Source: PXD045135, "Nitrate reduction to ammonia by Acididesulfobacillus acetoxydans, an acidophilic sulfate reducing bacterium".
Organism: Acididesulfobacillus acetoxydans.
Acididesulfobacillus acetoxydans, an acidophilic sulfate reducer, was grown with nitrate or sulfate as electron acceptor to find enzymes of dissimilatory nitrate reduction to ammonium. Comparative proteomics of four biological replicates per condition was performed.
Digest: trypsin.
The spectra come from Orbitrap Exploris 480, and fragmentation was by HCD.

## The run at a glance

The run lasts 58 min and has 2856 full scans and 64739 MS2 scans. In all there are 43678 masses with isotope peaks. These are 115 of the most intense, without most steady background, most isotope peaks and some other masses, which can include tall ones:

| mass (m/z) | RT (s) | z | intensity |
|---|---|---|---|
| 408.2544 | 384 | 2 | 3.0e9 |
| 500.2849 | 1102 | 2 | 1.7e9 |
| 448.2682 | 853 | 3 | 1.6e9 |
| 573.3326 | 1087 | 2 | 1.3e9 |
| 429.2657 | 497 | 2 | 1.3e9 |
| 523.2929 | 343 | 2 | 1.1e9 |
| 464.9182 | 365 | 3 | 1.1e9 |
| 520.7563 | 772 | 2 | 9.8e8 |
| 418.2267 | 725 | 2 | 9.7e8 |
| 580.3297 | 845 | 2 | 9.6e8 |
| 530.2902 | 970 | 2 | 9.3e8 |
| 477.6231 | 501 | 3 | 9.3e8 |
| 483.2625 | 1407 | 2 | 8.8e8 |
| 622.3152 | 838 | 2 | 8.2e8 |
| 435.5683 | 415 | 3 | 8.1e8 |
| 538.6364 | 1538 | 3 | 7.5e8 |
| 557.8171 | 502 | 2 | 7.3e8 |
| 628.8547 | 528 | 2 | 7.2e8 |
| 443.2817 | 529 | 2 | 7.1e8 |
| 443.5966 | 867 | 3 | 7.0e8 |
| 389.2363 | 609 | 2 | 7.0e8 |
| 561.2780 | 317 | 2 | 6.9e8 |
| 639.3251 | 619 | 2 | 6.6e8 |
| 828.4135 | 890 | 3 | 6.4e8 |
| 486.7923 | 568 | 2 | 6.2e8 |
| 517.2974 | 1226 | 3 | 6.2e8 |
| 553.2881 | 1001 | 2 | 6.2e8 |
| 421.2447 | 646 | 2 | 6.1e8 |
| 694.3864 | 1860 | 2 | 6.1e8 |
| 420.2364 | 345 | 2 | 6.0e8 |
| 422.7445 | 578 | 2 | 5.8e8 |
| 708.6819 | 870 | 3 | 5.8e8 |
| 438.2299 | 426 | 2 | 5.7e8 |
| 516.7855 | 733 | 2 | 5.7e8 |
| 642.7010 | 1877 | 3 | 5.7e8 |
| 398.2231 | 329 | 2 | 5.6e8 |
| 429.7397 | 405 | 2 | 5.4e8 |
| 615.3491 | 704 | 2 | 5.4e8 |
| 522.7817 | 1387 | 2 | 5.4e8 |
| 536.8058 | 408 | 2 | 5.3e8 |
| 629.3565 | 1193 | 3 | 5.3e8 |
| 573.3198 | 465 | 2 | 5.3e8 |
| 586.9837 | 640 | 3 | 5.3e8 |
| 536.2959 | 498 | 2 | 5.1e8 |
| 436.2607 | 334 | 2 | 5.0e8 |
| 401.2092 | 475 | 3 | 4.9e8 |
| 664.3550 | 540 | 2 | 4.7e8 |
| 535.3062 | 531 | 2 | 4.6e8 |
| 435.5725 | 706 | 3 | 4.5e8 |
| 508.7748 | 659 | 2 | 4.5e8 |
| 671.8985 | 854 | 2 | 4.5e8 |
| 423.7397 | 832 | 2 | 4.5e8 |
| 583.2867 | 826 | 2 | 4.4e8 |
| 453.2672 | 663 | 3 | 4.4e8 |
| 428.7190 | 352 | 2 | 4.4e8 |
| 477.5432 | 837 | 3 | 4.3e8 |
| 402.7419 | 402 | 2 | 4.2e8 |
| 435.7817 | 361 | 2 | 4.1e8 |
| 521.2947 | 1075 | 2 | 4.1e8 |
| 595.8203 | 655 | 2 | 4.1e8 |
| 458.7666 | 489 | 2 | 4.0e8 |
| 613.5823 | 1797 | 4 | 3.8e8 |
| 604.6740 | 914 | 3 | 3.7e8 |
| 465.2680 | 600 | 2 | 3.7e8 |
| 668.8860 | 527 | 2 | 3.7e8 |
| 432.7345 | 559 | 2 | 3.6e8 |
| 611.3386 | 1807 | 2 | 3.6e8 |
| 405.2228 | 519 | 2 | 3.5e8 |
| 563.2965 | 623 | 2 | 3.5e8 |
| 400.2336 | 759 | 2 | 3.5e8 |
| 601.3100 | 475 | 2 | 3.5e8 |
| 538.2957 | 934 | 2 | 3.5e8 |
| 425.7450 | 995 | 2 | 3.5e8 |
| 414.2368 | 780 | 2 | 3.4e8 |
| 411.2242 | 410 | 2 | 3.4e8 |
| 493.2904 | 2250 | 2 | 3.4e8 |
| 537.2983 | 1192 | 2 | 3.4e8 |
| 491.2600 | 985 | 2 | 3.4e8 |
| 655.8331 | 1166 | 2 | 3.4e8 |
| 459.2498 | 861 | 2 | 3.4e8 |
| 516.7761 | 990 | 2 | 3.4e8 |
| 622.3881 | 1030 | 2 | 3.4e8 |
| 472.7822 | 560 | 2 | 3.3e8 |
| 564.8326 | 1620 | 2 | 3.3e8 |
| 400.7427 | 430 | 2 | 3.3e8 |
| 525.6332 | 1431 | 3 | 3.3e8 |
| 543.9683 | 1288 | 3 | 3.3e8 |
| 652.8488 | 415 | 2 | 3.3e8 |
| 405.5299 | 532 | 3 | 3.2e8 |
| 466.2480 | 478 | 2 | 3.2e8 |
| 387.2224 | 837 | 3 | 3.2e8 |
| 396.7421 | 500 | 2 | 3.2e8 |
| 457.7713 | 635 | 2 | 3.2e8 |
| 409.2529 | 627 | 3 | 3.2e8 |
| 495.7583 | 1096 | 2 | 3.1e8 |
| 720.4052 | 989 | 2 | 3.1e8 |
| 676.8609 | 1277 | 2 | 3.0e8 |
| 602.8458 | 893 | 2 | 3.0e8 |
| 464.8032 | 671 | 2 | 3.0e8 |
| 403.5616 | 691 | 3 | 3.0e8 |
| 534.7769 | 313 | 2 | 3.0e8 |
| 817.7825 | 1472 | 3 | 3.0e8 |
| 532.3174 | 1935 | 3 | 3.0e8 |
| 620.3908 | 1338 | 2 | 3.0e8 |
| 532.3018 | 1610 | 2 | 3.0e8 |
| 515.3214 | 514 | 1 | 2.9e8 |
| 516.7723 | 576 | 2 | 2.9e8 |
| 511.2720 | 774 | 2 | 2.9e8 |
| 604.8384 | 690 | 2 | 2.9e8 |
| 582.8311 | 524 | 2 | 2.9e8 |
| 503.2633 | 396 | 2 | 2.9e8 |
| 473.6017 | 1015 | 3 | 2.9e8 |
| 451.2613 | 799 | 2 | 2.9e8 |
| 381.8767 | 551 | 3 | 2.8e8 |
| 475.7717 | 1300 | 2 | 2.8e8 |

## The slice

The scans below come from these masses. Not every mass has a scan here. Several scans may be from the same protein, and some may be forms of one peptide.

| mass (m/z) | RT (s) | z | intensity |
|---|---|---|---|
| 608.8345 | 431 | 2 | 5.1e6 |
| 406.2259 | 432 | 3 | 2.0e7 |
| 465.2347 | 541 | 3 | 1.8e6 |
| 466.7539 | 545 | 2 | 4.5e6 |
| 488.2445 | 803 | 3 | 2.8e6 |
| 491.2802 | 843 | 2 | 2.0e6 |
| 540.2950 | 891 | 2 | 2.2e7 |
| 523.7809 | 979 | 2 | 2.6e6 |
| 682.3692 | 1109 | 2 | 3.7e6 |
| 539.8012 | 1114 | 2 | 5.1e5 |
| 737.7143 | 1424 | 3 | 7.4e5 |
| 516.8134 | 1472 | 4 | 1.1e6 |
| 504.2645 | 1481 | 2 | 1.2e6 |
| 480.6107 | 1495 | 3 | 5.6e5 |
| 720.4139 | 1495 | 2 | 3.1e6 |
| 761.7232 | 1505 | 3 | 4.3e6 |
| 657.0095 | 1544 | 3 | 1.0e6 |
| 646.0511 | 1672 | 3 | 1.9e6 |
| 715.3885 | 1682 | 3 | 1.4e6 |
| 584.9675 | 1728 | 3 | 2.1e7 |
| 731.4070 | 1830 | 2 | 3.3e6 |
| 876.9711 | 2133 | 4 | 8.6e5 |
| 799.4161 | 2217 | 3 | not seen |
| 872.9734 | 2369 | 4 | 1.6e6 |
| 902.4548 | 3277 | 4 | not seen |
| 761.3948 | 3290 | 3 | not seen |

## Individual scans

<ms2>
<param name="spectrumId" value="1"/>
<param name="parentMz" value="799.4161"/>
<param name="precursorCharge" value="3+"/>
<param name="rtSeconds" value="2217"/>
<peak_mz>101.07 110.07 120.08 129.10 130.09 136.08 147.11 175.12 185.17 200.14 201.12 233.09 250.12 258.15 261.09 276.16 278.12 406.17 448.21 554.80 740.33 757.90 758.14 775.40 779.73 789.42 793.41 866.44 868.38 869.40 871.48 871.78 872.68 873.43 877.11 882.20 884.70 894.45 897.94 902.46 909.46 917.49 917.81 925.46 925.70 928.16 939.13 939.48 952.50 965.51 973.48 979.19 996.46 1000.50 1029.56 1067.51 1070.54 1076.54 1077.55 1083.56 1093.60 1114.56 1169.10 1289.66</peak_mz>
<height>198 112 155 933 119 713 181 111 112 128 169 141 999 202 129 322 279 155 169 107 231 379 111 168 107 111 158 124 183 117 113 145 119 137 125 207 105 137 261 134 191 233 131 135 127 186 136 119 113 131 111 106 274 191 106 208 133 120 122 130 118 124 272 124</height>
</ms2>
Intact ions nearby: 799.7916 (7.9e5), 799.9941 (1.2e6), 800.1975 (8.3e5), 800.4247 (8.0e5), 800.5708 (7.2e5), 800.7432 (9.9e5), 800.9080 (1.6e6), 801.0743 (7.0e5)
Marked peaks: 175.12 -> y1 +R; 276.16 -> y4++ +YRG; 278.12 -> b2 +YN; 789.42 -> b6; 1289.66 -> b10; 873.43 -> y15-H2O++; 261.09 -> b2-NH3; 250.12 -> a2; 793.41 -> precursor-H2O+++; 258.15 -> int SAV; 136.08 -> immonium Y
Likeliest peptide: YNELLRIEEELGESAVYRGR 90%
Protein: Enolase (eno, A0A8S0W6A8)

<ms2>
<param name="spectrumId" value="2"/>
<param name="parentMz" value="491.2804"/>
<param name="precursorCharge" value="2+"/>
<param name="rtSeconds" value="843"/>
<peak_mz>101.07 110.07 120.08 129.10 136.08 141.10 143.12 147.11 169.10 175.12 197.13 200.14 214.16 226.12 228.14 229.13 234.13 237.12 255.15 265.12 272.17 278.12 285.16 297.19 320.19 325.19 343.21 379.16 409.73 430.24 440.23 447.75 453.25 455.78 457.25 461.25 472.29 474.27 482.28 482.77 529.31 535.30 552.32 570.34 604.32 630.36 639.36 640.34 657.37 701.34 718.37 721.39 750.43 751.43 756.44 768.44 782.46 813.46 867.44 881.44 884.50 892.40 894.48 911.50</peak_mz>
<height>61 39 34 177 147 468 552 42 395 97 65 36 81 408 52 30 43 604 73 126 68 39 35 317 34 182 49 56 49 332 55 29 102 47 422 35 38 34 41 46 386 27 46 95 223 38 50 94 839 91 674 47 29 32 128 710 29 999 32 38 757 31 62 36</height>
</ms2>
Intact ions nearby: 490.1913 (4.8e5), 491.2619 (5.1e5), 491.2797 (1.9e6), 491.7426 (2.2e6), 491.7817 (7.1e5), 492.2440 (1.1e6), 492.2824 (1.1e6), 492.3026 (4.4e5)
Marked peaks: 175.12 -> y1 +R; 272.17 -> y2 +P; 343.21 -> y3 +A; 430.24 -> y4 +S; 529.31 -> y5 +V; 657.37 -> y6 +Q; 756.44 -> y7 +V; 813.46 -> y8 +G; 884.50 -> y9 +A; 169.10 -> b2 +PA; 226.12 -> b3 +G; 325.19 -> b4 +V; 453.25 -> b5 +Q; 552.32 -> b6 +V; 255.15 -> y2-NH3; 640.34 -> y6-NH3; 320.19 -> y6-H2O++; 535.30 -> b6-NH3; 141.10 -> a2; 297.19 -> a4; 482.77 -> precursor-NH3++; 200.14 -> int VQ-CO; 228.14 -> int VQ; 285.16 -> int GVQ; 101.07 -> immonium Q
Likeliest peptide: PAGVQVSAPR 99%
Protein: PSP1 C-terminal domain protein (DEACI_0501, A0A8S0XUY7)

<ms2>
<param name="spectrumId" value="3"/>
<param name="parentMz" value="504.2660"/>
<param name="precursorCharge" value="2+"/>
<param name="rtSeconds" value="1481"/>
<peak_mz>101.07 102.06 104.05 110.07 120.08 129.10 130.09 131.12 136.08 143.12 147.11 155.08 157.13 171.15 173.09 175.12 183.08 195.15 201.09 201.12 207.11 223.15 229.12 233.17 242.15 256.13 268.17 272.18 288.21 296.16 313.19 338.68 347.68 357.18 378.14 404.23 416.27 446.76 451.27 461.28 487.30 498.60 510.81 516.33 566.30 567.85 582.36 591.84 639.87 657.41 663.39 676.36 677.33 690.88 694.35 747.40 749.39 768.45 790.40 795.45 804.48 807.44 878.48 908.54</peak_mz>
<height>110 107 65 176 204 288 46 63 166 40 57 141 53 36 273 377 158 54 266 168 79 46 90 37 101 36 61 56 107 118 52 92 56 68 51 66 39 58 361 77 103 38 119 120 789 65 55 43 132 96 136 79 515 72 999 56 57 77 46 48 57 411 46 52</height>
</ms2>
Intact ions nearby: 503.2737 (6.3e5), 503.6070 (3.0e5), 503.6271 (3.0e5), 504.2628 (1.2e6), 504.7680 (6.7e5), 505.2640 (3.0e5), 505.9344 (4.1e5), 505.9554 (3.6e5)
Marked peaks: 175.12 -> y1 +R; 288.21 -> y2 +L; 451.27 -> y3 +Y; 566.30 -> y4 +D; 694.35 -> y5 +Q; 347.68 -> y5++; 807.44 -> y6 +L; 404.23 -> y6++; 878.48 -> y7 +A; 201.09 -> b2 +EA; 677.33 -> y5-NH3; 338.68 -> y5-H2O++; 183.08 -> b2-H2O; 296.16 -> b3-H2O; 102.06 -> a1; 173.09 -> a2; 242.15 -> int LQ; 313.19 -> int ALQ; 357.18 -> int LQD; 101.07 -> immonium Q; 136.08 -> immonium Y
Likeliest peptide: EALQDYLR 99%
Protein: Late competence development protein ComFB (DEACI_1335, A0A8S0W2U2)

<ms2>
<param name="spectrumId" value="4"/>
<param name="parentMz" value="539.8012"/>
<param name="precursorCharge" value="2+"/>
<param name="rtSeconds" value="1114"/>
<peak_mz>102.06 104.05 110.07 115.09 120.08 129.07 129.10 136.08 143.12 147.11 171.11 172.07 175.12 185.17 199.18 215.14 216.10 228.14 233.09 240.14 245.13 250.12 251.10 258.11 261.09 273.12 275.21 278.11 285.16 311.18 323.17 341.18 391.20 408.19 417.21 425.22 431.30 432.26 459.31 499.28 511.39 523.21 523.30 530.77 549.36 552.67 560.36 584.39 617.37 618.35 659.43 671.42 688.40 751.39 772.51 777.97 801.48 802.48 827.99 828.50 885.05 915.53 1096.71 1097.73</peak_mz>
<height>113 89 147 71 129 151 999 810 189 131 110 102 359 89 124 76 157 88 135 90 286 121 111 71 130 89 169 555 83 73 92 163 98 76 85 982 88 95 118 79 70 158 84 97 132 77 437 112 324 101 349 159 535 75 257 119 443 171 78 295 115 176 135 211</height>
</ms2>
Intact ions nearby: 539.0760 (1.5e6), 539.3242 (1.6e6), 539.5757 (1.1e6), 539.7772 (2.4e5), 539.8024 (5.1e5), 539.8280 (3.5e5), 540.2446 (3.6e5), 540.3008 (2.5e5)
Marked peaks: 147.11 -> y1 +K; 275.21 -> y2 +K; 431.30 -> y4 +GV; 617.37 -> y6 +GE; 688.40 -> y7 +A; 801.48 -> y8 +L; 915.53 -> y9 +N; 278.11 -> b2 +YN; 391.20 -> b3 +L; 129.10 -> y1-H2O; 261.09 -> b2-NH3; 250.12 -> a2; 258.11 -> int AGE; 102.06 -> immonium E; 136.08 -> immonium Y
Likeliest peptide: YNLAGEGVKK 99%
Protein: Enolase (eno, A0A8S0W6A8)

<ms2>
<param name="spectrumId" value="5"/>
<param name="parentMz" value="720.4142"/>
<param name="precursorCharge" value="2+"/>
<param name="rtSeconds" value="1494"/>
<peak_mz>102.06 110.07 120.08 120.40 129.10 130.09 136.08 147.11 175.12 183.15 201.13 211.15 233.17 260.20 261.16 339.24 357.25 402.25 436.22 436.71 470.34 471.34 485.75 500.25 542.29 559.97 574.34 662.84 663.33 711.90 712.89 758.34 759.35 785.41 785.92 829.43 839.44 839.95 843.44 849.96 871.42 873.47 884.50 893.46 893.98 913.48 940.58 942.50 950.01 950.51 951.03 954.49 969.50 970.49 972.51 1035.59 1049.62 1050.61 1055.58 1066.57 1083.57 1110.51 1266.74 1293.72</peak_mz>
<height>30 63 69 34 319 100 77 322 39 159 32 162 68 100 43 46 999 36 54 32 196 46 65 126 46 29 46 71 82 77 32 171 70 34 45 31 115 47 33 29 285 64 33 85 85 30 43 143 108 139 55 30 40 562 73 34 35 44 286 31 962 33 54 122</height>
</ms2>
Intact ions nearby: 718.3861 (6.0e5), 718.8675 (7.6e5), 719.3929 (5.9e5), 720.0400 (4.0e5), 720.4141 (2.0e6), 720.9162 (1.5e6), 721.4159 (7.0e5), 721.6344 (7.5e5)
Marked peaks: 147.11 -> y1 +K; 260.20 -> y2 +L; 357.25 -> y3 +P; 470.34 -> y4 +L; 940.58 -> y8; 500.25 -> b4; 758.34 -> b6 +EE; 871.42 -> b7 +L; 436.22 -> b7++; 970.49 -> b8 +V; 485.75 -> b8++; 1083.57 -> b9 +L; 542.29 -> b9++; 1293.72 -> b11 +PL; 129.10 -> y1-H2O; 130.09 -> y1-NH3; 339.24 -> y3-H2O; 942.50 -> a8; 1055.58 -> a9; 711.90 -> precursor-NH3++; 183.15 -> int LP-CO; 211.15 -> int LP; 102.06 -> immonium E
Likeliest peptide: RVEDEELVLPLK 99%
Protein: PSP1 C-terminal domain protein (DEACI_0501, A0A8S0XUY7)

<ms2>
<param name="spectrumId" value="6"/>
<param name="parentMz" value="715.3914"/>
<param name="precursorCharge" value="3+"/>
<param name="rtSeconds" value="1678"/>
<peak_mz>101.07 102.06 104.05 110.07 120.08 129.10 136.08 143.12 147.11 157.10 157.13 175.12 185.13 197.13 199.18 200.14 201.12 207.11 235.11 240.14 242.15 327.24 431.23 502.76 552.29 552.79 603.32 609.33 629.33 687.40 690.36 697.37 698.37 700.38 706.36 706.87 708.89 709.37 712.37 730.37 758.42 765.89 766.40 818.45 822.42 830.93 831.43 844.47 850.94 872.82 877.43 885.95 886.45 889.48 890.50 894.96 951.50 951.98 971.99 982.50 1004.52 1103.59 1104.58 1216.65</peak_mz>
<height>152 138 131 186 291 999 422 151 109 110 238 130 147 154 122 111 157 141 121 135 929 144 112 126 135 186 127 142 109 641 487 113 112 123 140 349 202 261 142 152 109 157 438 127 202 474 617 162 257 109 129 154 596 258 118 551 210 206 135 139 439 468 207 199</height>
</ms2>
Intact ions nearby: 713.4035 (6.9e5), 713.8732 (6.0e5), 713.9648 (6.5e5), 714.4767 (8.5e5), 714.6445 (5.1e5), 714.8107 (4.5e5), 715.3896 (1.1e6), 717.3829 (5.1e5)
Marked peaks: 175.12 -> y1 +R; 603.32 -> y7; 690.36 -> y8 +S; 818.45 -> y9 +K; 889.48 -> y10 +A; 1004.52 -> y11 +D; 502.76 -> y11++; 1103.59 -> y12 +V; 552.29 -> y12++; 1216.65 -> y13 +I; 708.89 -> y15++ +SL; 766.40 -> y16++ +D; 830.93 -> y17++ +E; 894.96 -> y18++ +Q; 951.50 -> y19++ +L; 242.15 -> b3 +AGL; 700.38 -> y15-NH3++; 822.42 -> y17-NH3++; 885.95 -> y18-H2O++; 886.45 -> y18-NH3++; 101.07 -> a2; 709.37 -> precursor-NH3+++; 129.10 -> int GV-CO; 157.10 -> int GV; 200.14 -> int AK; 201.12 -> int SL; 102.06 -> immonium E; 552.79 -> y12++ iso1; 831.43 -> y17++ iso1
Likeliest peptide: AGLLQEDSLIVDAKSGVSGAGR at M+1 99%
Protein: N-acetyl-gamma-glutamyl-phosphate reductase (argC, A0A8S0Y235)

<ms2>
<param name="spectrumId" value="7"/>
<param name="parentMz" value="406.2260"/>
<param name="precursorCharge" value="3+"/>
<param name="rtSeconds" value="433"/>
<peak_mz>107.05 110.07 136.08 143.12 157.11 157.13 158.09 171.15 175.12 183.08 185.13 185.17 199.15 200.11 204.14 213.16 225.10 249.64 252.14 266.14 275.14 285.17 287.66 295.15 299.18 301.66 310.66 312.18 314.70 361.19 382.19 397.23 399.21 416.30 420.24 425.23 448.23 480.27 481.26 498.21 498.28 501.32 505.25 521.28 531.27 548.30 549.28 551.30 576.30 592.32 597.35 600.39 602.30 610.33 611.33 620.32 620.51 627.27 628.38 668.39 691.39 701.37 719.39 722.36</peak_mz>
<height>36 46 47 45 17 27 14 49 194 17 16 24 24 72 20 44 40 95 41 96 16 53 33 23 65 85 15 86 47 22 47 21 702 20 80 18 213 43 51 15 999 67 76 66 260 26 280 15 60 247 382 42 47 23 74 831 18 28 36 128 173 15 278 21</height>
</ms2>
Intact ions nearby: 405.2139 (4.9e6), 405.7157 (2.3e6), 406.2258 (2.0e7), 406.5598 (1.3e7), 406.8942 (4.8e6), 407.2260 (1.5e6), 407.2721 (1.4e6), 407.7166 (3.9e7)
Marked peaks: 175.12 -> y1 +R; 312.18 -> y2 +H; 399.21 -> y3 +S; 200.11 -> y3++; 498.28 -> y4 +V; 249.64 -> y4++; 597.35 -> y5 +V; 299.18 -> y5++; 668.39 -> y6 +A; 285.17 -> b3 +RAG; 448.23 -> b4 +Y; 549.28 -> b5 +T; 275.14 -> b5++; 620.32 -> b6 +A; 310.66 -> b6++; 719.39 -> b7 +V; 157.11 -> y1-H2O; 158.09 -> y1-NH3; 295.15 -> y2-NH3; 382.19 -> y3-NH3; 480.27 -> y4-H2O; 481.26 -> y4-NH3; 531.27 -> b5-H2O; 266.14 -> b5-H2O++; 602.30 -> b6-H2O; 301.66 -> b6-H2O++; 701.37 -> b7-H2O; 420.24 -> a4; 521.28 -> a5; 592.32 -> a6; 691.39 -> a7; 171.15 -> int VV-CO; 199.15 -> int VV; 225.10 -> int SH; 110.07 -> immonium H; 136.08 -> immonium Y
Likeliest peptide: RAGYTAVVSHR 99%
Protein: Enolase (eno, A0A8S0W6A8)

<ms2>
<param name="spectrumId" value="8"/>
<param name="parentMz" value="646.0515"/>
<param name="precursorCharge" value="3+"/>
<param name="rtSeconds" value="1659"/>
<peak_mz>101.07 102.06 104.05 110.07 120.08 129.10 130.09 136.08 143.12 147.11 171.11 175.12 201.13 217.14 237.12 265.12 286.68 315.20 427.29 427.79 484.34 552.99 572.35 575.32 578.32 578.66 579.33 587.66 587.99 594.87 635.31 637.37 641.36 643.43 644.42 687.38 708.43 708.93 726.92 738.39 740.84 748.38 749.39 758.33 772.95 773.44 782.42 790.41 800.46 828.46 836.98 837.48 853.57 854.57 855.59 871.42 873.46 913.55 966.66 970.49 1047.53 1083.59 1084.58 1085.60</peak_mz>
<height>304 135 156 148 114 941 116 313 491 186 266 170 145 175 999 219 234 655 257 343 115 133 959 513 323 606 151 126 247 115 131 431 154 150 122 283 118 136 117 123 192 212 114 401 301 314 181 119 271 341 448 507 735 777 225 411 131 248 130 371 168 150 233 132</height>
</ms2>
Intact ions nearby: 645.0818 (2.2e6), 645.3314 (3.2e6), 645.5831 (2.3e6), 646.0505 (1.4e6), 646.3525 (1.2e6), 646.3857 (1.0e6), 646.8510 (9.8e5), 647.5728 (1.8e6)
Relative to scan 5, this peptide measures about 496.32 Da heavier. The peaks in common include that scan's b6, b7, b8 and b9. Moved by the same mass: scan 5's y1 to 643.43 (y5 here), y3 to 853.57 (y7 here), y4 to 966.66 (y8 here).
Marked peaks: 175.12 -> y1 +R; 643.43 -> y5; 853.57 -> y7 +PL; 427.29 -> y7++; 966.66 -> y8 +L; 758.33 -> b6; 871.42 -> b7 +L; 970.49 -> b8 +V; 1083.59 -> b9 +L; 120.08 -> b2-NH3++; 101.07 -> immonium Q; 102.06 -> immonium E; 854.57 -> y7 iso1
Likeliest peptide: RVEDEELVLPLKQVIR 90%
Protein: PSP1 C-terminal domain protein (DEACI_0501, A0A8S0XUY7)
Probable co-eluting peptide: TYQEQVFKILDPAKTR [z=3] - 265.12 -> b2; 572.35 -> y5; 687.38 -> y6; 800.46 -> y7; 913.55 -> y8

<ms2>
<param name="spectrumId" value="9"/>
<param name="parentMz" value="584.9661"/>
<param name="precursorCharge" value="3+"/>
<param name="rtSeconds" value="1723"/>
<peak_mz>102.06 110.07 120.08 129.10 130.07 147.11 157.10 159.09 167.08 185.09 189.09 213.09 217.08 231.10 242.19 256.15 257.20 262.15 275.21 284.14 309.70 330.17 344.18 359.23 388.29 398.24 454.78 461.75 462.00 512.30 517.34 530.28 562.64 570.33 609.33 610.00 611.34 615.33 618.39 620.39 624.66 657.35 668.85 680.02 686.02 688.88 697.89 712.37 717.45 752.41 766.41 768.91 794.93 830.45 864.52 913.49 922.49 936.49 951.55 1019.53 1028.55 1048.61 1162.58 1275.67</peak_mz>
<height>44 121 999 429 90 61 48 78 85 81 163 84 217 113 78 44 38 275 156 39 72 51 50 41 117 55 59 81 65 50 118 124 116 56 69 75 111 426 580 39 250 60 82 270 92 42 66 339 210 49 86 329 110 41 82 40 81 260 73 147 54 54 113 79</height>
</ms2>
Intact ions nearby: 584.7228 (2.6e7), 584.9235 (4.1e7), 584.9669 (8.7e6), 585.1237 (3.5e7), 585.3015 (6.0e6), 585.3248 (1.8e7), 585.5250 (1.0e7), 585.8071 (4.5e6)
Marked peaks: 262.15 -> y2 +SR; 611.34 -> y10++; 668.85 -> y11++ +D; 712.37 -> y12++ +S; 768.91 -> y13++ +I; 217.08 -> b2 +SE; 330.17 -> b3 +I; 189.09 -> a2; 102.06 -> immonium E
Likeliest peptide: SEISDVYAREILDSR 90%
Protein: Enolase (eno, A0A8S0W6A8)

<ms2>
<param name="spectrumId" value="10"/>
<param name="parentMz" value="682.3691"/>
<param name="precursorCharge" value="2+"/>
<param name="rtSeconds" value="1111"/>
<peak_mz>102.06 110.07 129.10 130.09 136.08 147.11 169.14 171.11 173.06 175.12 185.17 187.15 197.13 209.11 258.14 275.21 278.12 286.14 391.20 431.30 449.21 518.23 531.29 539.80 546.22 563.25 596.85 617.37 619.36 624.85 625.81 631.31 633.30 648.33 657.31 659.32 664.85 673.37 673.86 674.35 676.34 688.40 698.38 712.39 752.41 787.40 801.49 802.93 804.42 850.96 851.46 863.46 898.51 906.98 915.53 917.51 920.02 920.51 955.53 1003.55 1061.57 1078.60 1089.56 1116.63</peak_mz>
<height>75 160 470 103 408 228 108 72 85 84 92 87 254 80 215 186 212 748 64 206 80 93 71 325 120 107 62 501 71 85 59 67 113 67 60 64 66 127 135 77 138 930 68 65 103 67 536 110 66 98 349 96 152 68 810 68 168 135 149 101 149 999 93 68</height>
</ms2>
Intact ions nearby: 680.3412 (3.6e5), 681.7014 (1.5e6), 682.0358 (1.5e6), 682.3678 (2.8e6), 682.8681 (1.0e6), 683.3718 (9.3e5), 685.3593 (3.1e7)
Compared with scan 4, this peptide measures about 285.14 Da heavier. Shared peaks include scan 4's y1, y2, y4, y6, y7, y8 and y9. Shifted by that mass: scan 4's b2 to 563.25 (b5 here), b3 to 676.34 (b6 here).
Marked peaks: 147.11 -> y1 +K; 275.21 -> y2 +K; 431.30 -> y4 +GV; 617.37 -> y6 +GE; 688.40 -> y7 +A; 801.49 -> y8 +L; 915.53 -> y9 +N; 1078.60 -> y10 +Y; 539.80 -> y10++; 624.85 -> y12++ +GI; 173.06 -> b2 +DG; 286.14 -> b3 +I; 449.21 -> b4 +Y; 563.25 -> b5 +N; 676.34 -> b6 +L; 129.10 -> y1-H2O; 130.09 -> y1-NH3; 898.51 -> y9-NH3; 1061.57 -> y10-NH3; 531.29 -> y10-NH3++; 546.22 -> b5-NH3; 659.32 -> b6-NH3; 258.14 -> a3; 673.37 -> precursor-H2O++; 673.86 -> precursor-NH3++; 171.11 -> int GI; 278.12 -> int YN; 391.20 -> int IYN; 102.06 -> immonium E; 136.08 -> immonium Y
Likeliest peptide: DGIYNLAGEGVKK 99%
Protein: Enolase (eno, A0A8S0W6A8)

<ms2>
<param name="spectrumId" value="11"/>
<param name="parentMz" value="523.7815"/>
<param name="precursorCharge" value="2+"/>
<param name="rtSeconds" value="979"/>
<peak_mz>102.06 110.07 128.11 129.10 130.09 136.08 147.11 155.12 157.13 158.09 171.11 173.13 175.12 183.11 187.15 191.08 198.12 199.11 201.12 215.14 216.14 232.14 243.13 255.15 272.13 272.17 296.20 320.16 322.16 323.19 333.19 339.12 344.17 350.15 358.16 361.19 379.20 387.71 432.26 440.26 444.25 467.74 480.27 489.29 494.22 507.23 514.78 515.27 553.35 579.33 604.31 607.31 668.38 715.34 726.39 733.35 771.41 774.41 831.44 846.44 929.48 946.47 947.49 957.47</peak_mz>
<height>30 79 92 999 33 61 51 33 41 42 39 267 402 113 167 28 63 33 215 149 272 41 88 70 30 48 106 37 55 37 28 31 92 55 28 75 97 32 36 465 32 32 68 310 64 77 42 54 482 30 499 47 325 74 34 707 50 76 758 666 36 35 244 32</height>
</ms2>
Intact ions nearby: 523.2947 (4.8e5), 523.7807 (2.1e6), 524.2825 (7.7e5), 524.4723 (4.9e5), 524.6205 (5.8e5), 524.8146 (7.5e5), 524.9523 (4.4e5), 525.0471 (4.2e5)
Marked peaks: 175.12 -> y1 +R; 232.14 -> y2 +G; 432.26 -> y4 +SL; 489.29 -> y5 +G; 604.31 -> y6 +D; 733.35 -> y7 +E; 846.44 -> y8 +L; 947.49 -> y9 +T; 201.12 -> b2 +VT; 158.09 -> y1-NH3; 715.34 -> y7-H2O; 929.48 -> y9-H2O; 183.11 -> b2-H2O; 296.20 -> b3-H2O; 173.13 -> a2; 514.78 -> precursor-H2O++; 515.27 -> precursor-NH3++; 171.11 -> int LG; 187.15 -> int TL-CO; 215.14 -> int TL; 243.13 -> int LE; 358.16 -> int LED; 102.06 -> immonium E
Likeliest peptide: VTLEDGSLGR 99%
Protein: Enolase (eno, A0A8S0W6A8)

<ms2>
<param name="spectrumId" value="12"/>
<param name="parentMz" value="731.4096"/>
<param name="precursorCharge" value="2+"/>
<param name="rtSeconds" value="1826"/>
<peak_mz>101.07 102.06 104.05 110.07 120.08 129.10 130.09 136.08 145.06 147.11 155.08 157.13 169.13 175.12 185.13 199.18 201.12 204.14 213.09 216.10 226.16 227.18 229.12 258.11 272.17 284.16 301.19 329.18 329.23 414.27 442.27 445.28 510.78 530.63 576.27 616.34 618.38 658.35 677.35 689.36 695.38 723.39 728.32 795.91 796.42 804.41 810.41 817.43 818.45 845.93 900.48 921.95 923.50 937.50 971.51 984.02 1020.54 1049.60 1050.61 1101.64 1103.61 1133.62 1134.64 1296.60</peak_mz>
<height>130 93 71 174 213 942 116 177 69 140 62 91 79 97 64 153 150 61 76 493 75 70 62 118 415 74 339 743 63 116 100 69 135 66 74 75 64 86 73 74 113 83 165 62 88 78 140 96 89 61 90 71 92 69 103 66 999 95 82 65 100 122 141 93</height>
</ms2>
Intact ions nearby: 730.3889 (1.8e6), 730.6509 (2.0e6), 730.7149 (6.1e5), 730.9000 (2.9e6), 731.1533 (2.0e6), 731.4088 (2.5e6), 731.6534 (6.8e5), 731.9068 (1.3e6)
Marked peaks: 147.11 -> y1 +K; 204.14 -> y2 +G; 445.28 -> y4 +IQ; 695.38 -> y6 +SY; 810.41 -> y7 +D; 923.50 -> y8 +L; 1020.54 -> y9 +P; 510.78 -> y9++; 1133.62 -> y10 +I; 145.06 -> b2 +SG; 216.10 -> b3 +A; 329.18 -> b4 +I; 442.27 -> b5 +I; 129.10 -> y1-H2O; 130.09 -> y1-NH3; 301.19 -> a4; 414.27 -> a5; 576.27 -> int PLDSY; 689.36 -> int PLDSYI; 101.07 -> immonium Q; 136.08 -> immonium Y
Likeliest peptide: SGAIIPLDSYIQGK 99%
Protein: Bacterial extracellular solute-binding protein (DEACI_4041, A0A8S0W5J7)

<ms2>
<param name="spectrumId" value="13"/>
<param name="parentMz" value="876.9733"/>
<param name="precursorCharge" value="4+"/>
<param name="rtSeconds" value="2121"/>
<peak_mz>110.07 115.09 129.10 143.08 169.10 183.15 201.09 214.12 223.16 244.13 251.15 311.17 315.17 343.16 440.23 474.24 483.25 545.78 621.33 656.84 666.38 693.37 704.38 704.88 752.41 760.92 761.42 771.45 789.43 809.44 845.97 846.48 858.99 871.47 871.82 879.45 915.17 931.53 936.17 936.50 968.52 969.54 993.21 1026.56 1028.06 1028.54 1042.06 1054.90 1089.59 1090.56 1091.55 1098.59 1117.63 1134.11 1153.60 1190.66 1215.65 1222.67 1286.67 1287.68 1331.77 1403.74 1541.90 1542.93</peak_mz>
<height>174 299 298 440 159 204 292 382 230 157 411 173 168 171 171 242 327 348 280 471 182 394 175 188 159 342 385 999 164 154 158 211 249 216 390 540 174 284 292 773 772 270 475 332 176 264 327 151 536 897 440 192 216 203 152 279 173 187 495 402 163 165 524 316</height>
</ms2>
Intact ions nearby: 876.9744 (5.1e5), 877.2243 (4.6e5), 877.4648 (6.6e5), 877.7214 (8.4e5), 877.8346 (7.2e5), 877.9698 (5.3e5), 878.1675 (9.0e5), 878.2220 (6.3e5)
Marked peaks: 1090.56 -> y10; 545.78 -> y10++; 1286.67 -> y12 +PV; 1028.06 -> y20++; 1403.74 -> y26++; 936.17 -> y26+++; 1054.90 -> y30+++; 143.08 -> b2 +AA; 214.12 -> b3 +A; 343.16 -> b4 +E; 129.10 -> y1-H2O; 244.13 -> y3-NH3; 1222.67 -> y12-CH4SO; 115.09 -> a2; 315.17 -> a4; 110.07 -> immonium H; 936.50 -> y26+++ iso1
Likeliest peptide: AAAESVGLPLYQHLGGVNAKELPVPM[Oxidation]MNILNGGK 35% / AAAESVGLPLYQHLGGVNAKELPVPMM[Oxidation]NILNGGK 25%
These differ only in where the modification sits.
Protein: Enolase (eno, A0A8S0W6A8), if the peptide is right
Probable co-eluting peptide: HLSNGLAWPIPITLSVSKEQAAGLK [z=3] - 251.15 -> b2; 693.37 -> b7; 879.45 -> b8; 931.53 -> y9; 1089.59 -> b10; 1117.63 -> y11; 1541.90 -> y15

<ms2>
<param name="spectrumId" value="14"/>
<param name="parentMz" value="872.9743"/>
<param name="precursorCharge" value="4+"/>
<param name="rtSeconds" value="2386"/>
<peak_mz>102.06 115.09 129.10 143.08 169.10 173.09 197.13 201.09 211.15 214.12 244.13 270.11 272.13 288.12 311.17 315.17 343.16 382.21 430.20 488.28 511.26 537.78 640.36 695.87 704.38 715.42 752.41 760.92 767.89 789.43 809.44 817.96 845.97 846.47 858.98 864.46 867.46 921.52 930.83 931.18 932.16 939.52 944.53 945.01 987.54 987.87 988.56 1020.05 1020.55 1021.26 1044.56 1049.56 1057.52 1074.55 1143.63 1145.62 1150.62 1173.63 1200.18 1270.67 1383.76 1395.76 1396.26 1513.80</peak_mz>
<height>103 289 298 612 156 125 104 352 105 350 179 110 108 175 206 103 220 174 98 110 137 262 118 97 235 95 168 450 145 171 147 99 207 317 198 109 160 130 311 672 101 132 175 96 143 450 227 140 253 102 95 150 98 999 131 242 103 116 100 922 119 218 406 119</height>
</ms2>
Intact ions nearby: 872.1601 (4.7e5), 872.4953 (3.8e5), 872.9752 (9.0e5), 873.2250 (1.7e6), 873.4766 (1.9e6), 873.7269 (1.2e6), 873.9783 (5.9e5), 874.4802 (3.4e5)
Marked peaks: 488.28 -> y5; 715.42 -> y7 +NI; 846.47 -> y8 +M; 1074.55 -> y10 +PM; 537.78 -> y10++; 1173.63 -> y11 +V; 1270.67 -> y12 +P; 1383.76 -> y13 +L; 1020.05 -> y20++; 1395.76 -> y26++; 930.83 -> y26+++; 987.54 -> y28+++ +GL; 1020.55 -> y29+++ +V; 1049.56 -> y30+++ +S; 143.08 -> b2 +AA; 214.12 -> b3 +A; 343.16 -> b4 +E; 430.20 -> b5 +S; 129.10 -> y1-H2O; 244.13 -> y3-NH3; 1057.52 -> y10-NH3; 511.26 -> b6-H2O; 1044.56 -> b21-H2O++; 115.09 -> a2; 315.17 -> a4; 173.09 -> int AE-CO; 197.13 -> int PV; 201.09 -> int AE; 211.15 -> int LP; 270.11 -> int AES-H2O; 272.13 -> int AAE; 288.12 -> int AES; 752.41 -> int PLYQHL; 102.06 -> immonium E; 987.87 -> y28+++ iso1; 1396.26 -> y26++ iso1
Likeliest peptide: AAAESVGLPLYQHLGGVNAKELPVPMMNILNGGK 90%
Protein: Enolase (eno, A0A8S0W6A8)

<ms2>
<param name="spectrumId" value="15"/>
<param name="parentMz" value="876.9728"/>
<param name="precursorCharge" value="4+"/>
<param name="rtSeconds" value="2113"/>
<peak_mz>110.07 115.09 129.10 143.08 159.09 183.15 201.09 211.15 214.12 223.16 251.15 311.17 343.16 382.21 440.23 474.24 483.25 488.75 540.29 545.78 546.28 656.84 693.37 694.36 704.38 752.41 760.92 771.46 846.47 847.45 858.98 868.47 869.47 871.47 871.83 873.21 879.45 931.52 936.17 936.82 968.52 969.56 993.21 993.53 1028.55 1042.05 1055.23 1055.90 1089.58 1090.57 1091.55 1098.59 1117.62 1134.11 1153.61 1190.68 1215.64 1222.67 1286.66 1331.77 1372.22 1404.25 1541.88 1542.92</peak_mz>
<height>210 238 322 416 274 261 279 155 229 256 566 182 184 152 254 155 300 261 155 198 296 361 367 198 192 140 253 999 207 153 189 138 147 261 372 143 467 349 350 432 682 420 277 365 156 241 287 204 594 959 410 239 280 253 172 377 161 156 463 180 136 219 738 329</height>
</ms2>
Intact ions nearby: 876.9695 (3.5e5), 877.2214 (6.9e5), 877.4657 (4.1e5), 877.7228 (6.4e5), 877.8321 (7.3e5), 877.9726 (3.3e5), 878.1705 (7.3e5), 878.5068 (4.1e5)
Marked peaks: 545.78 -> y10++; 1286.66 -> y12 +PV; 936.17 -> y26+++; 143.08 -> b2 +AA; 214.12 -> b3 +A; 343.16 -> b4 +E; 129.10 -> y1-H2O; 1222.67 -> y12-CH4SO; 115.09 -> a2; 110.07 -> immonium H
Likeliest peptide: AAAESVGLPLYQHLGGVNAKELPVPM[Oxidation]MNILNGGK 35% / AAAESVGLPLYQHLGGVNAKELPVPMM[Oxidation]NILNGGK 25%
These differ only in where the modification sits.
Protein: Enolase (eno, A0A8S0W6A8), if the peptide is right

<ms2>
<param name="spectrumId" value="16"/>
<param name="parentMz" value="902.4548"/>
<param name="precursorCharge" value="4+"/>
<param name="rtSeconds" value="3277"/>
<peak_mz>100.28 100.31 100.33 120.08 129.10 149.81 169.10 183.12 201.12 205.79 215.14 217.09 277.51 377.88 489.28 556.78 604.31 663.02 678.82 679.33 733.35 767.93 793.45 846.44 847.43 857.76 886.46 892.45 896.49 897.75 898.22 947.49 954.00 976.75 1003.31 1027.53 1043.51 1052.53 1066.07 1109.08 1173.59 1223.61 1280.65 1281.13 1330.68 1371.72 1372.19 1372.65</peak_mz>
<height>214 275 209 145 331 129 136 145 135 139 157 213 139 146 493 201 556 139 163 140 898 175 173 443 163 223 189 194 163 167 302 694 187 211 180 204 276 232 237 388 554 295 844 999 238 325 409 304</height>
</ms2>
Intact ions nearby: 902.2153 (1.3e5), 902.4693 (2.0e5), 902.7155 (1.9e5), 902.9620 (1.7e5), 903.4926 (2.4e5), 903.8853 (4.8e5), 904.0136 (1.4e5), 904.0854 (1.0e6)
Marked peaks: 489.28 -> y5; 604.31 -> y6 +D; 733.35 -> y7 +E; 846.44 -> y8 +L; 947.49 -> y9 +T; 217.09 -> b2 +SE; 1052.53 -> b19++; 1109.08 -> b20++ +I; 1173.59 -> b21++ +E; 1280.65 -> b23++ +VD; 1372.65 -> y13-NH3; 1043.51 -> b19-H2O++; 1371.72 -> b25-H2O++; 1372.19 -> b25-NH3++; 183.12 -> int IS-H2O; 201.12 -> int IS; 215.14 -> int TI
Likeliest peptide: SEISDVYAREILDSRGNPTIEVDVTLEDGSLGR at M+1 25%
Protein: Enolase (eno, A0A8S0W6A8), if the peptide is right

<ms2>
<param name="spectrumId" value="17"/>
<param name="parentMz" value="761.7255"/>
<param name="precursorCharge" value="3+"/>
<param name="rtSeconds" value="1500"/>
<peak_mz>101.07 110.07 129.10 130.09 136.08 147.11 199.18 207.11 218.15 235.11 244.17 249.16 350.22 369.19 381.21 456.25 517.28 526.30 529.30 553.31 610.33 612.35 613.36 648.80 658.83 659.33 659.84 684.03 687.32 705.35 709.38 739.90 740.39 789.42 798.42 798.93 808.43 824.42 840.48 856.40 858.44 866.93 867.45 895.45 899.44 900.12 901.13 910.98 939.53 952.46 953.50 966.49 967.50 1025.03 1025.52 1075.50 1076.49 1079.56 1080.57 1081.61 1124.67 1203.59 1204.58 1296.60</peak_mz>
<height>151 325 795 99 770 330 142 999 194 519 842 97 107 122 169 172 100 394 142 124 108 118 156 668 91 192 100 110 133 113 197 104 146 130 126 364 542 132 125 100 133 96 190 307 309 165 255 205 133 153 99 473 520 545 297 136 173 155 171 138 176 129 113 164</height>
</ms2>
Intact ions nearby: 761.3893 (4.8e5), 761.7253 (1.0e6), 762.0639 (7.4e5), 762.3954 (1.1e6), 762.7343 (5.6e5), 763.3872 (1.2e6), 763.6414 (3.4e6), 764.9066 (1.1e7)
Marked peaks: 147.11 -> y1 +K; 218.15 -> y2 +A; 381.21 -> y3 +Y; 709.38 -> y6 +SLQ; 824.42 -> y7 +D; 895.45 -> y8 +A; 966.49 -> y9 +A; 1079.56 -> y10 +I; 798.42 -> y14++; 235.11 -> b2 +AY; 687.32 -> b6; 1075.50 -> b9 +PYQ; 1203.59 -> b10 +K; 658.83 -> b11++ +I; 129.10 -> y1-H2O; 130.09 -> y1-NH3; 659.84 -> y12-NH3++; 789.42 -> y14-H2O++; 858.44 -> y15-NH3++; 207.11 -> a2; 517.28 -> int PYQK; 101.07 -> immonium Q; 110.07 -> immonium H; 136.08 -> immonium Y; 967.50 -> y9 iso1; 1080.57 -> y10 iso1
Likeliest peptide: AYLDSHPYQKIAADSLQYAK at M+1 60% / AYLDSHPYQ[Deamidated]KIAADSLQYAK 25%
The extra dalton could be deamidation or an isotope peak.
Protein: Bacterial extracellular solute-binding protein (DEACI_4041, A0A8S0W5J7)

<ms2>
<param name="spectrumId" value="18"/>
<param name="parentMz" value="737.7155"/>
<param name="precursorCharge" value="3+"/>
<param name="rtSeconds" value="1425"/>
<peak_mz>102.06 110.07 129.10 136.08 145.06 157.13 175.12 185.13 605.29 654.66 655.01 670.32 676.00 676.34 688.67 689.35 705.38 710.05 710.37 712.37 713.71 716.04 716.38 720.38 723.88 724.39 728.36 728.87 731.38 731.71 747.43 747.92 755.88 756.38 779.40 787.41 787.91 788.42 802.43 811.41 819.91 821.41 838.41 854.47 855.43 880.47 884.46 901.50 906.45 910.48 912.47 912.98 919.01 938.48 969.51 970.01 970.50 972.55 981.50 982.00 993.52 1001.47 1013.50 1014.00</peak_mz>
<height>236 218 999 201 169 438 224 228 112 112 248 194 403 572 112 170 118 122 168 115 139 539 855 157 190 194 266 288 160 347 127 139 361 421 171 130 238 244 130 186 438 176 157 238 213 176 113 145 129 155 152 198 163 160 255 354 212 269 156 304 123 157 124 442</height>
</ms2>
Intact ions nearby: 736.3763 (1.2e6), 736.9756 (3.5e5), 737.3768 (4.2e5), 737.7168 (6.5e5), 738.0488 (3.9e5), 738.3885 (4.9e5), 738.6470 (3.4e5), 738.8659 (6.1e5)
Marked peaks: 802.43 -> y8; 901.50 -> y9 +V; 972.55 -> y10 +A; 747.43 -> y15++; 854.47 -> y17++ +DV; 919.01 -> y18++ +E; 969.51 -> y19++ +T; 145.06 -> b2 +SG; 129.10 -> y1-H2O; 910.48 -> y18-NH3++; 731.71 -> precursor-H2O+++; 102.06 -> immonium E; 110.07 -> immonium H; 970.01 -> y19++ iso1
Likeliest peptide: SGETEDVTLAHVAVATNAGQIK 90% / ALSDGKQSLTPENFRLM[Oxidation]MR at M+1 5%
Another sequence also explains some of the peaks.
Protein: Enolase (eno, A0A8S0W6A8)

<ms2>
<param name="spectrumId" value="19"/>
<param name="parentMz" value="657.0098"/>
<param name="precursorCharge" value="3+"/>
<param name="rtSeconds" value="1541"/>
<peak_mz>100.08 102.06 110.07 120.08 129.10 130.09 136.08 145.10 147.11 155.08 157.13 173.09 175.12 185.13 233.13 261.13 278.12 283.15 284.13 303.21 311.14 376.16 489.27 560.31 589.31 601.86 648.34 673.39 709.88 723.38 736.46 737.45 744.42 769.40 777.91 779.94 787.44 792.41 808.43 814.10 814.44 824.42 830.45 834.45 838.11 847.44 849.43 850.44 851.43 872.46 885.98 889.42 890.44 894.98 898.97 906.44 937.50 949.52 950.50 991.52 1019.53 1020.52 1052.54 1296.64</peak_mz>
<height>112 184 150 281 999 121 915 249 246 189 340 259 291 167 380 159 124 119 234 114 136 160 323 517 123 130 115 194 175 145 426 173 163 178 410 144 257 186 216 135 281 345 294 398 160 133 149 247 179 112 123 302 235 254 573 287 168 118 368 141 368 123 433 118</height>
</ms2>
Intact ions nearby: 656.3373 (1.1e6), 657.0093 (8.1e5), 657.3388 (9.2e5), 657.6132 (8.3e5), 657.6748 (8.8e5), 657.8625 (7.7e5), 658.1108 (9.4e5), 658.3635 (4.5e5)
Marked peaks: 147.11 -> y1 +K; 303.21 -> y3 +GV; 489.27 -> y5 +GE; 560.31 -> y6 +A; 673.39 -> y7 +L; 787.44 -> y8 +N; 950.50 -> y9 +Y; 777.91 -> y14++; 834.45 -> y15++ +L; 898.97 -> y16++ +E; 173.09 -> b2 +AT; 906.44 -> b8; 1019.53 -> b9 +I; 1296.64 -> b11 +YN; 769.40 -> b14++ +LAG; 129.10 -> y1-H2O; 130.09 -> y1-NH3; 155.08 -> b2-H2O; 284.13 -> b3-H2O; 889.42 -> b8-NH3; 145.10 -> a2; 991.52 -> a9; 157.13 -> int LA-CO; 185.13 -> int LA; 278.12 -> int YN; 102.06 -> immonium E; 136.08 -> immonium Y
Likeliest peptide: ATELYRDGIYNLAGEGVK 99%
Protein: Enolase (eno, A0A8S0W6A8)

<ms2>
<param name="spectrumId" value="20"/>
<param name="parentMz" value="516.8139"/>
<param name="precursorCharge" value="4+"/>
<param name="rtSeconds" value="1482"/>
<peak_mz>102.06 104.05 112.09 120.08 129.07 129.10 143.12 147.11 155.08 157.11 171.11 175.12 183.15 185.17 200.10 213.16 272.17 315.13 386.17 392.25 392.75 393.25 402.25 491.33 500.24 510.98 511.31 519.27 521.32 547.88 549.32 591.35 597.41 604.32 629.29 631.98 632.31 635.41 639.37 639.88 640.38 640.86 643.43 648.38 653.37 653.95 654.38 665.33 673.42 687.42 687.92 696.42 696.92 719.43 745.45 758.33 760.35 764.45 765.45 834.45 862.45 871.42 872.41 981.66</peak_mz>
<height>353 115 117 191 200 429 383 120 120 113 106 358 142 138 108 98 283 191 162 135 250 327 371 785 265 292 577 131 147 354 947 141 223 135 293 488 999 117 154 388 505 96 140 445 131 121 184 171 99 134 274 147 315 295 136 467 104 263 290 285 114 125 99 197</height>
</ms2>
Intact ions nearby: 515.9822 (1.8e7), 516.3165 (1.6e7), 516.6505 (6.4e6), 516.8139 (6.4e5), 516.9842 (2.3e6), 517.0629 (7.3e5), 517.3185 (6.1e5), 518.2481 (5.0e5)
Relative to scan 8, this peptide measures about 128.09 Da heavier. Recurring here: scan 8's b6 and b7. Moved by the same mass, divided by the ion's charge: that scan's y7 to 981.66 (y8 here), y7++ to 491.33 (y8++ here).
Marked peaks: 147.11 -> y1 +K; 643.43 -> y5; 981.66 -> y8 +PLK; 491.33 -> y8++; 547.88 -> y9++ +L; 597.41 -> y10++ +V; 653.95 -> y11++ +L; 500.24 -> b4; 629.29 -> b5 +E; 758.33 -> b6 +E; 871.42 -> b7 +L; 129.10 -> y1-H2O; 102.06 -> immonium E; 112.09 -> immonium R-NH3
Likeliest peptide: RVEDEELVLPLKQVIRK 99%
Protein: PSP1 C-terminal domain protein (DEACI_0501, A0A8S0XUY7)

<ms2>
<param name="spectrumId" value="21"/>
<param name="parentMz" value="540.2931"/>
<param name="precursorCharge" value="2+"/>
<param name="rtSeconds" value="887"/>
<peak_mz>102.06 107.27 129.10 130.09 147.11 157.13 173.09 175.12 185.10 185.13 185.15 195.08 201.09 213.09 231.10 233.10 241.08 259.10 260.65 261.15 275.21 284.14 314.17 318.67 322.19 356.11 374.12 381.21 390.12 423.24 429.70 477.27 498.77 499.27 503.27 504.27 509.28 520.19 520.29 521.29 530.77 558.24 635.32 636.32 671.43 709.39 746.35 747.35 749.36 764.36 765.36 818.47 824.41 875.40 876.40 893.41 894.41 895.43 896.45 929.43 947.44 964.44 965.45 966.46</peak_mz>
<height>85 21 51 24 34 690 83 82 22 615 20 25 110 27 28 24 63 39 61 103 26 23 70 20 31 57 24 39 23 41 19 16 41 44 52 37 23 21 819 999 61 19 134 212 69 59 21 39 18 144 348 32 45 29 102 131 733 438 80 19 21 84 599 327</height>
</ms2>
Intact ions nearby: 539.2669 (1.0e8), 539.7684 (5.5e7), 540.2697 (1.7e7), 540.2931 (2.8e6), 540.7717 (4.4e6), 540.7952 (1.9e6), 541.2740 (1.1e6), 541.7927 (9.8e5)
Marked peaks: 147.11 -> y1 +K; 381.21 -> y3 +YA; 509.28 -> y4 +Q; 709.39 -> y6 +SL; 824.41 -> y7 +D; 185.13 -> b2 +IA; 129.10 -> y1-H2O; 130.09 -> y1-NH3; 157.13 -> a2
Likeliest peptide: IAADSLQYAK 99%
Protein: Bacterial extracellular solute-binding protein (DEACI_4041, A0A8S0W5J7)
Probable co-eluting peptide: LAEEDPTFR [z=2] - 175.12 -> y1; 314.17 -> b3; 322.19 -> y2; 423.24 -> y3; 520.29 -> y4; 635.32 -> y5; 764.36 -> y6; 893.41 -> y7; 964.44 -> y8

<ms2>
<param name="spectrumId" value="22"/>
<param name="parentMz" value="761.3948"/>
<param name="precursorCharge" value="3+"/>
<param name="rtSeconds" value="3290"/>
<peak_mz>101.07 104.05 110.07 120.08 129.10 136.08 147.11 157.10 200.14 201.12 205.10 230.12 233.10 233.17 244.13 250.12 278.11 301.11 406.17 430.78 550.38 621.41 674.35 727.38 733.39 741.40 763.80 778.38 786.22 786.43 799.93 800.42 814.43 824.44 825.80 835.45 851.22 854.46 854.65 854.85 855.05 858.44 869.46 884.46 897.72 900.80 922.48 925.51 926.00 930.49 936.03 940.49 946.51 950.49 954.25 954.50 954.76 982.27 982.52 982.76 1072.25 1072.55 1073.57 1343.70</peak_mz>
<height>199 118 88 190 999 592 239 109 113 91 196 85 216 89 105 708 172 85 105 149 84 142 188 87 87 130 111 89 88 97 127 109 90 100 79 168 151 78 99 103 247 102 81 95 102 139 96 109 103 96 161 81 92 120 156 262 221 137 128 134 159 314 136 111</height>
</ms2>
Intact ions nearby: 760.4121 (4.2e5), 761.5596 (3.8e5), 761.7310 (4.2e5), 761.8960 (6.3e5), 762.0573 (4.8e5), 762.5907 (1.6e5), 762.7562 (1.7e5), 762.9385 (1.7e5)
Marked peaks: none
Likeliest peptide: not identified

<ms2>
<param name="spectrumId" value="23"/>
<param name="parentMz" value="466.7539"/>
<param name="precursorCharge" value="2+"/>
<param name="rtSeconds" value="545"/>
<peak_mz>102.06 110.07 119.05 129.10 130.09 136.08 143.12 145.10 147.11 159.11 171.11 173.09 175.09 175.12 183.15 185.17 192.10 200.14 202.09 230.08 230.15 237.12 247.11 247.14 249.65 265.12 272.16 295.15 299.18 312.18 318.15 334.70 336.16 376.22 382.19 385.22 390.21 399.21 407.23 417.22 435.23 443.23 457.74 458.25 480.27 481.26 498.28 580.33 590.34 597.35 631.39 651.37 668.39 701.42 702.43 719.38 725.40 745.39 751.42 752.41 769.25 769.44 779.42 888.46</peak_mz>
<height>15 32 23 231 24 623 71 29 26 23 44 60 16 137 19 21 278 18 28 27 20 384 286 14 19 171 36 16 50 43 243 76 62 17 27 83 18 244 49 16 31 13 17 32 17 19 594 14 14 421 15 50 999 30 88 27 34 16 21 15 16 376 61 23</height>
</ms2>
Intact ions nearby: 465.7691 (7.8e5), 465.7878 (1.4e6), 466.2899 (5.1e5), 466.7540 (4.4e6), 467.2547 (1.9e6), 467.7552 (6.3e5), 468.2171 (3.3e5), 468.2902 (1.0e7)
Relative to scan 7, the neutral mass is about 284.16 Da lighter. Recurring here: that scan's y1, y2, y3, y4, y4++, y5, y5++ and y6. Moved by the same mass: that scan's b5 to 265.12 (b2 here), b6 to 336.16 (b3 here), b7 to 435.23 (b4 here).
Marked peaks: 175.12 -> y1 +R; 312.18 -> y2 +H; 399.21 -> y3 +S; 498.28 -> y4 +V; 249.65 -> y4++; 597.35 -> y5 +V; 299.18 -> y5++; 668.39 -> y6 +A; 334.70 -> y6++; 769.44 -> y7 +T; 385.22 -> y7++; 265.12 -> b2 +YT; 336.16 -> b3 +A; 435.23 -> b4 +V; 295.15 -> y2-NH3; 382.19 -> y3-NH3; 480.27 -> y4-H2O; 481.26 -> y4-NH3; 751.42 -> y7-H2O; 752.41 -> y7-NH3; 376.22 -> y7-H2O++; 247.11 -> b2-H2O; 318.15 -> b3-H2O; 417.22 -> b4-H2O; 237.12 -> a2; 407.23 -> a4; 457.74 -> precursor-H2O++; 143.12 -> int AV-CO; 145.10 -> int TA-CO; 171.11 -> int AV; 173.09 -> int TA; 272.16 -> int TAV; 110.07 -> immonium H; 136.08 -> immonium Y
Likeliest peptide: YTAVVSHR 99%
Protein: Enolase (eno, A0A8S0W6A8)

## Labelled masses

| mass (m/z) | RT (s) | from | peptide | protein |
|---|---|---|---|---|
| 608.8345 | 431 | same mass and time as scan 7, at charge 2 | RAGYTAVVSHR | eno |
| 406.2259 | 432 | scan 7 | RAGYTAVVSHR | eno |
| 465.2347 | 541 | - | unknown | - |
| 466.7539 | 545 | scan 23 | YTAVVSHR | eno |
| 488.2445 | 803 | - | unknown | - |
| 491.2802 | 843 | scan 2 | PAGVQVSAPR | PSP1 C-terminal domain protein (A0A8S0XUY7) |
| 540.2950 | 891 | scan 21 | IAADSLQYAK | Bacterial extracellular solute-binding protein (A0A8S0W5J7) |
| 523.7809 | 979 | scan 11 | VTLEDGSLGR | eno |
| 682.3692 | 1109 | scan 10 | DGIYNLAGEGVKK | eno |
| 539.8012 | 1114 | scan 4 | YNLAGEGVKK | eno |
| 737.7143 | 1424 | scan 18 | SGETEDVTLAHVAVATNAGQIK | eno |
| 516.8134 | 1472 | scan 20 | RVEDEELVLPLKQVIRK | PSP1 C-terminal domain protein (A0A8S0XUY7) |
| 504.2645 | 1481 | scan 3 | EALQDYLR | Late competence development protein ComFB (A0A8S0W2U2) |
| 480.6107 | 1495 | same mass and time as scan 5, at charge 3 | RVEDEELVLPLK | PSP1 C-terminal domain protein (A0A8S0XUY7) |
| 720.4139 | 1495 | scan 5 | RVEDEELVLPLK | PSP1 C-terminal domain protein (A0A8S0XUY7) |
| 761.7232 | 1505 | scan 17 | AYLDSHPYQKIAADSLQYAK at M+1 (uncertain) | Bacterial extracellular solute-binding protein (A0A8S0W5J7) |
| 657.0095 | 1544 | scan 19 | ATELYRDGIYNLAGEGVK | eno |
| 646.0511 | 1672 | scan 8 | RVEDEELVLPLKQVIR | PSP1 C-terminal domain protein (A0A8S0XUY7) |
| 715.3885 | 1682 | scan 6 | AGLLQEDSLIVDAKSGVSGAGR at M+1 | argC |
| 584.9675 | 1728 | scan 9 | SEISDVYAREILDSR | eno |
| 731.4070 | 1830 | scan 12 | SGAIIPLDSYIQGK | Bacterial extracellular solute-binding protein (A0A8S0W5J7) |
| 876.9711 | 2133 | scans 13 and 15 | AAAESVGLPLYQHLGGVNAKELPVPM[Oxidation]MNILNGGK (only a guess) | eno, if the peptide is right |
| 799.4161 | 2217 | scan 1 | YNELLRIEEELGESAVYRGR | eno |
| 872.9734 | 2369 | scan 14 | AAAESVGLPLYQHLGGVNAKELPVPMMNILNGGK | eno |
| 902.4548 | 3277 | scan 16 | SEISDVYAREILDSRGNPTIEVDVTLEDGSLGR at M+1 (only a guess) | eno, if the peptide is right |
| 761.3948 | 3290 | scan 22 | unknown | - |

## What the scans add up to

- Scans 1, 4, 7, 9, 10, 11, 14, 18, 19 and 23: 10 peptides of Enolase (eno, A0A8S0W6A8). These scans cover residues 2-16, 25-34, 121-154, 245-263, 356-388 and 401-420 of its 425 residues. Scans 13, 15 and 16 may belong here too.
- Scans 2, 5, 8 and 20: 4 peptides of PSP1 C-terminal domain protein (DEACI_0501, A0A8S0XUY7). These scans cover residues 50-66 and 305-314 of its 330 residues.
- Scans 12, 17 and 21: 3 peptides of Bacterial extracellular solute-binding protein (DEACI_4041, A0A8S0W5J7). These scans cover residues 115-128 and 371-390 of its 438 residues.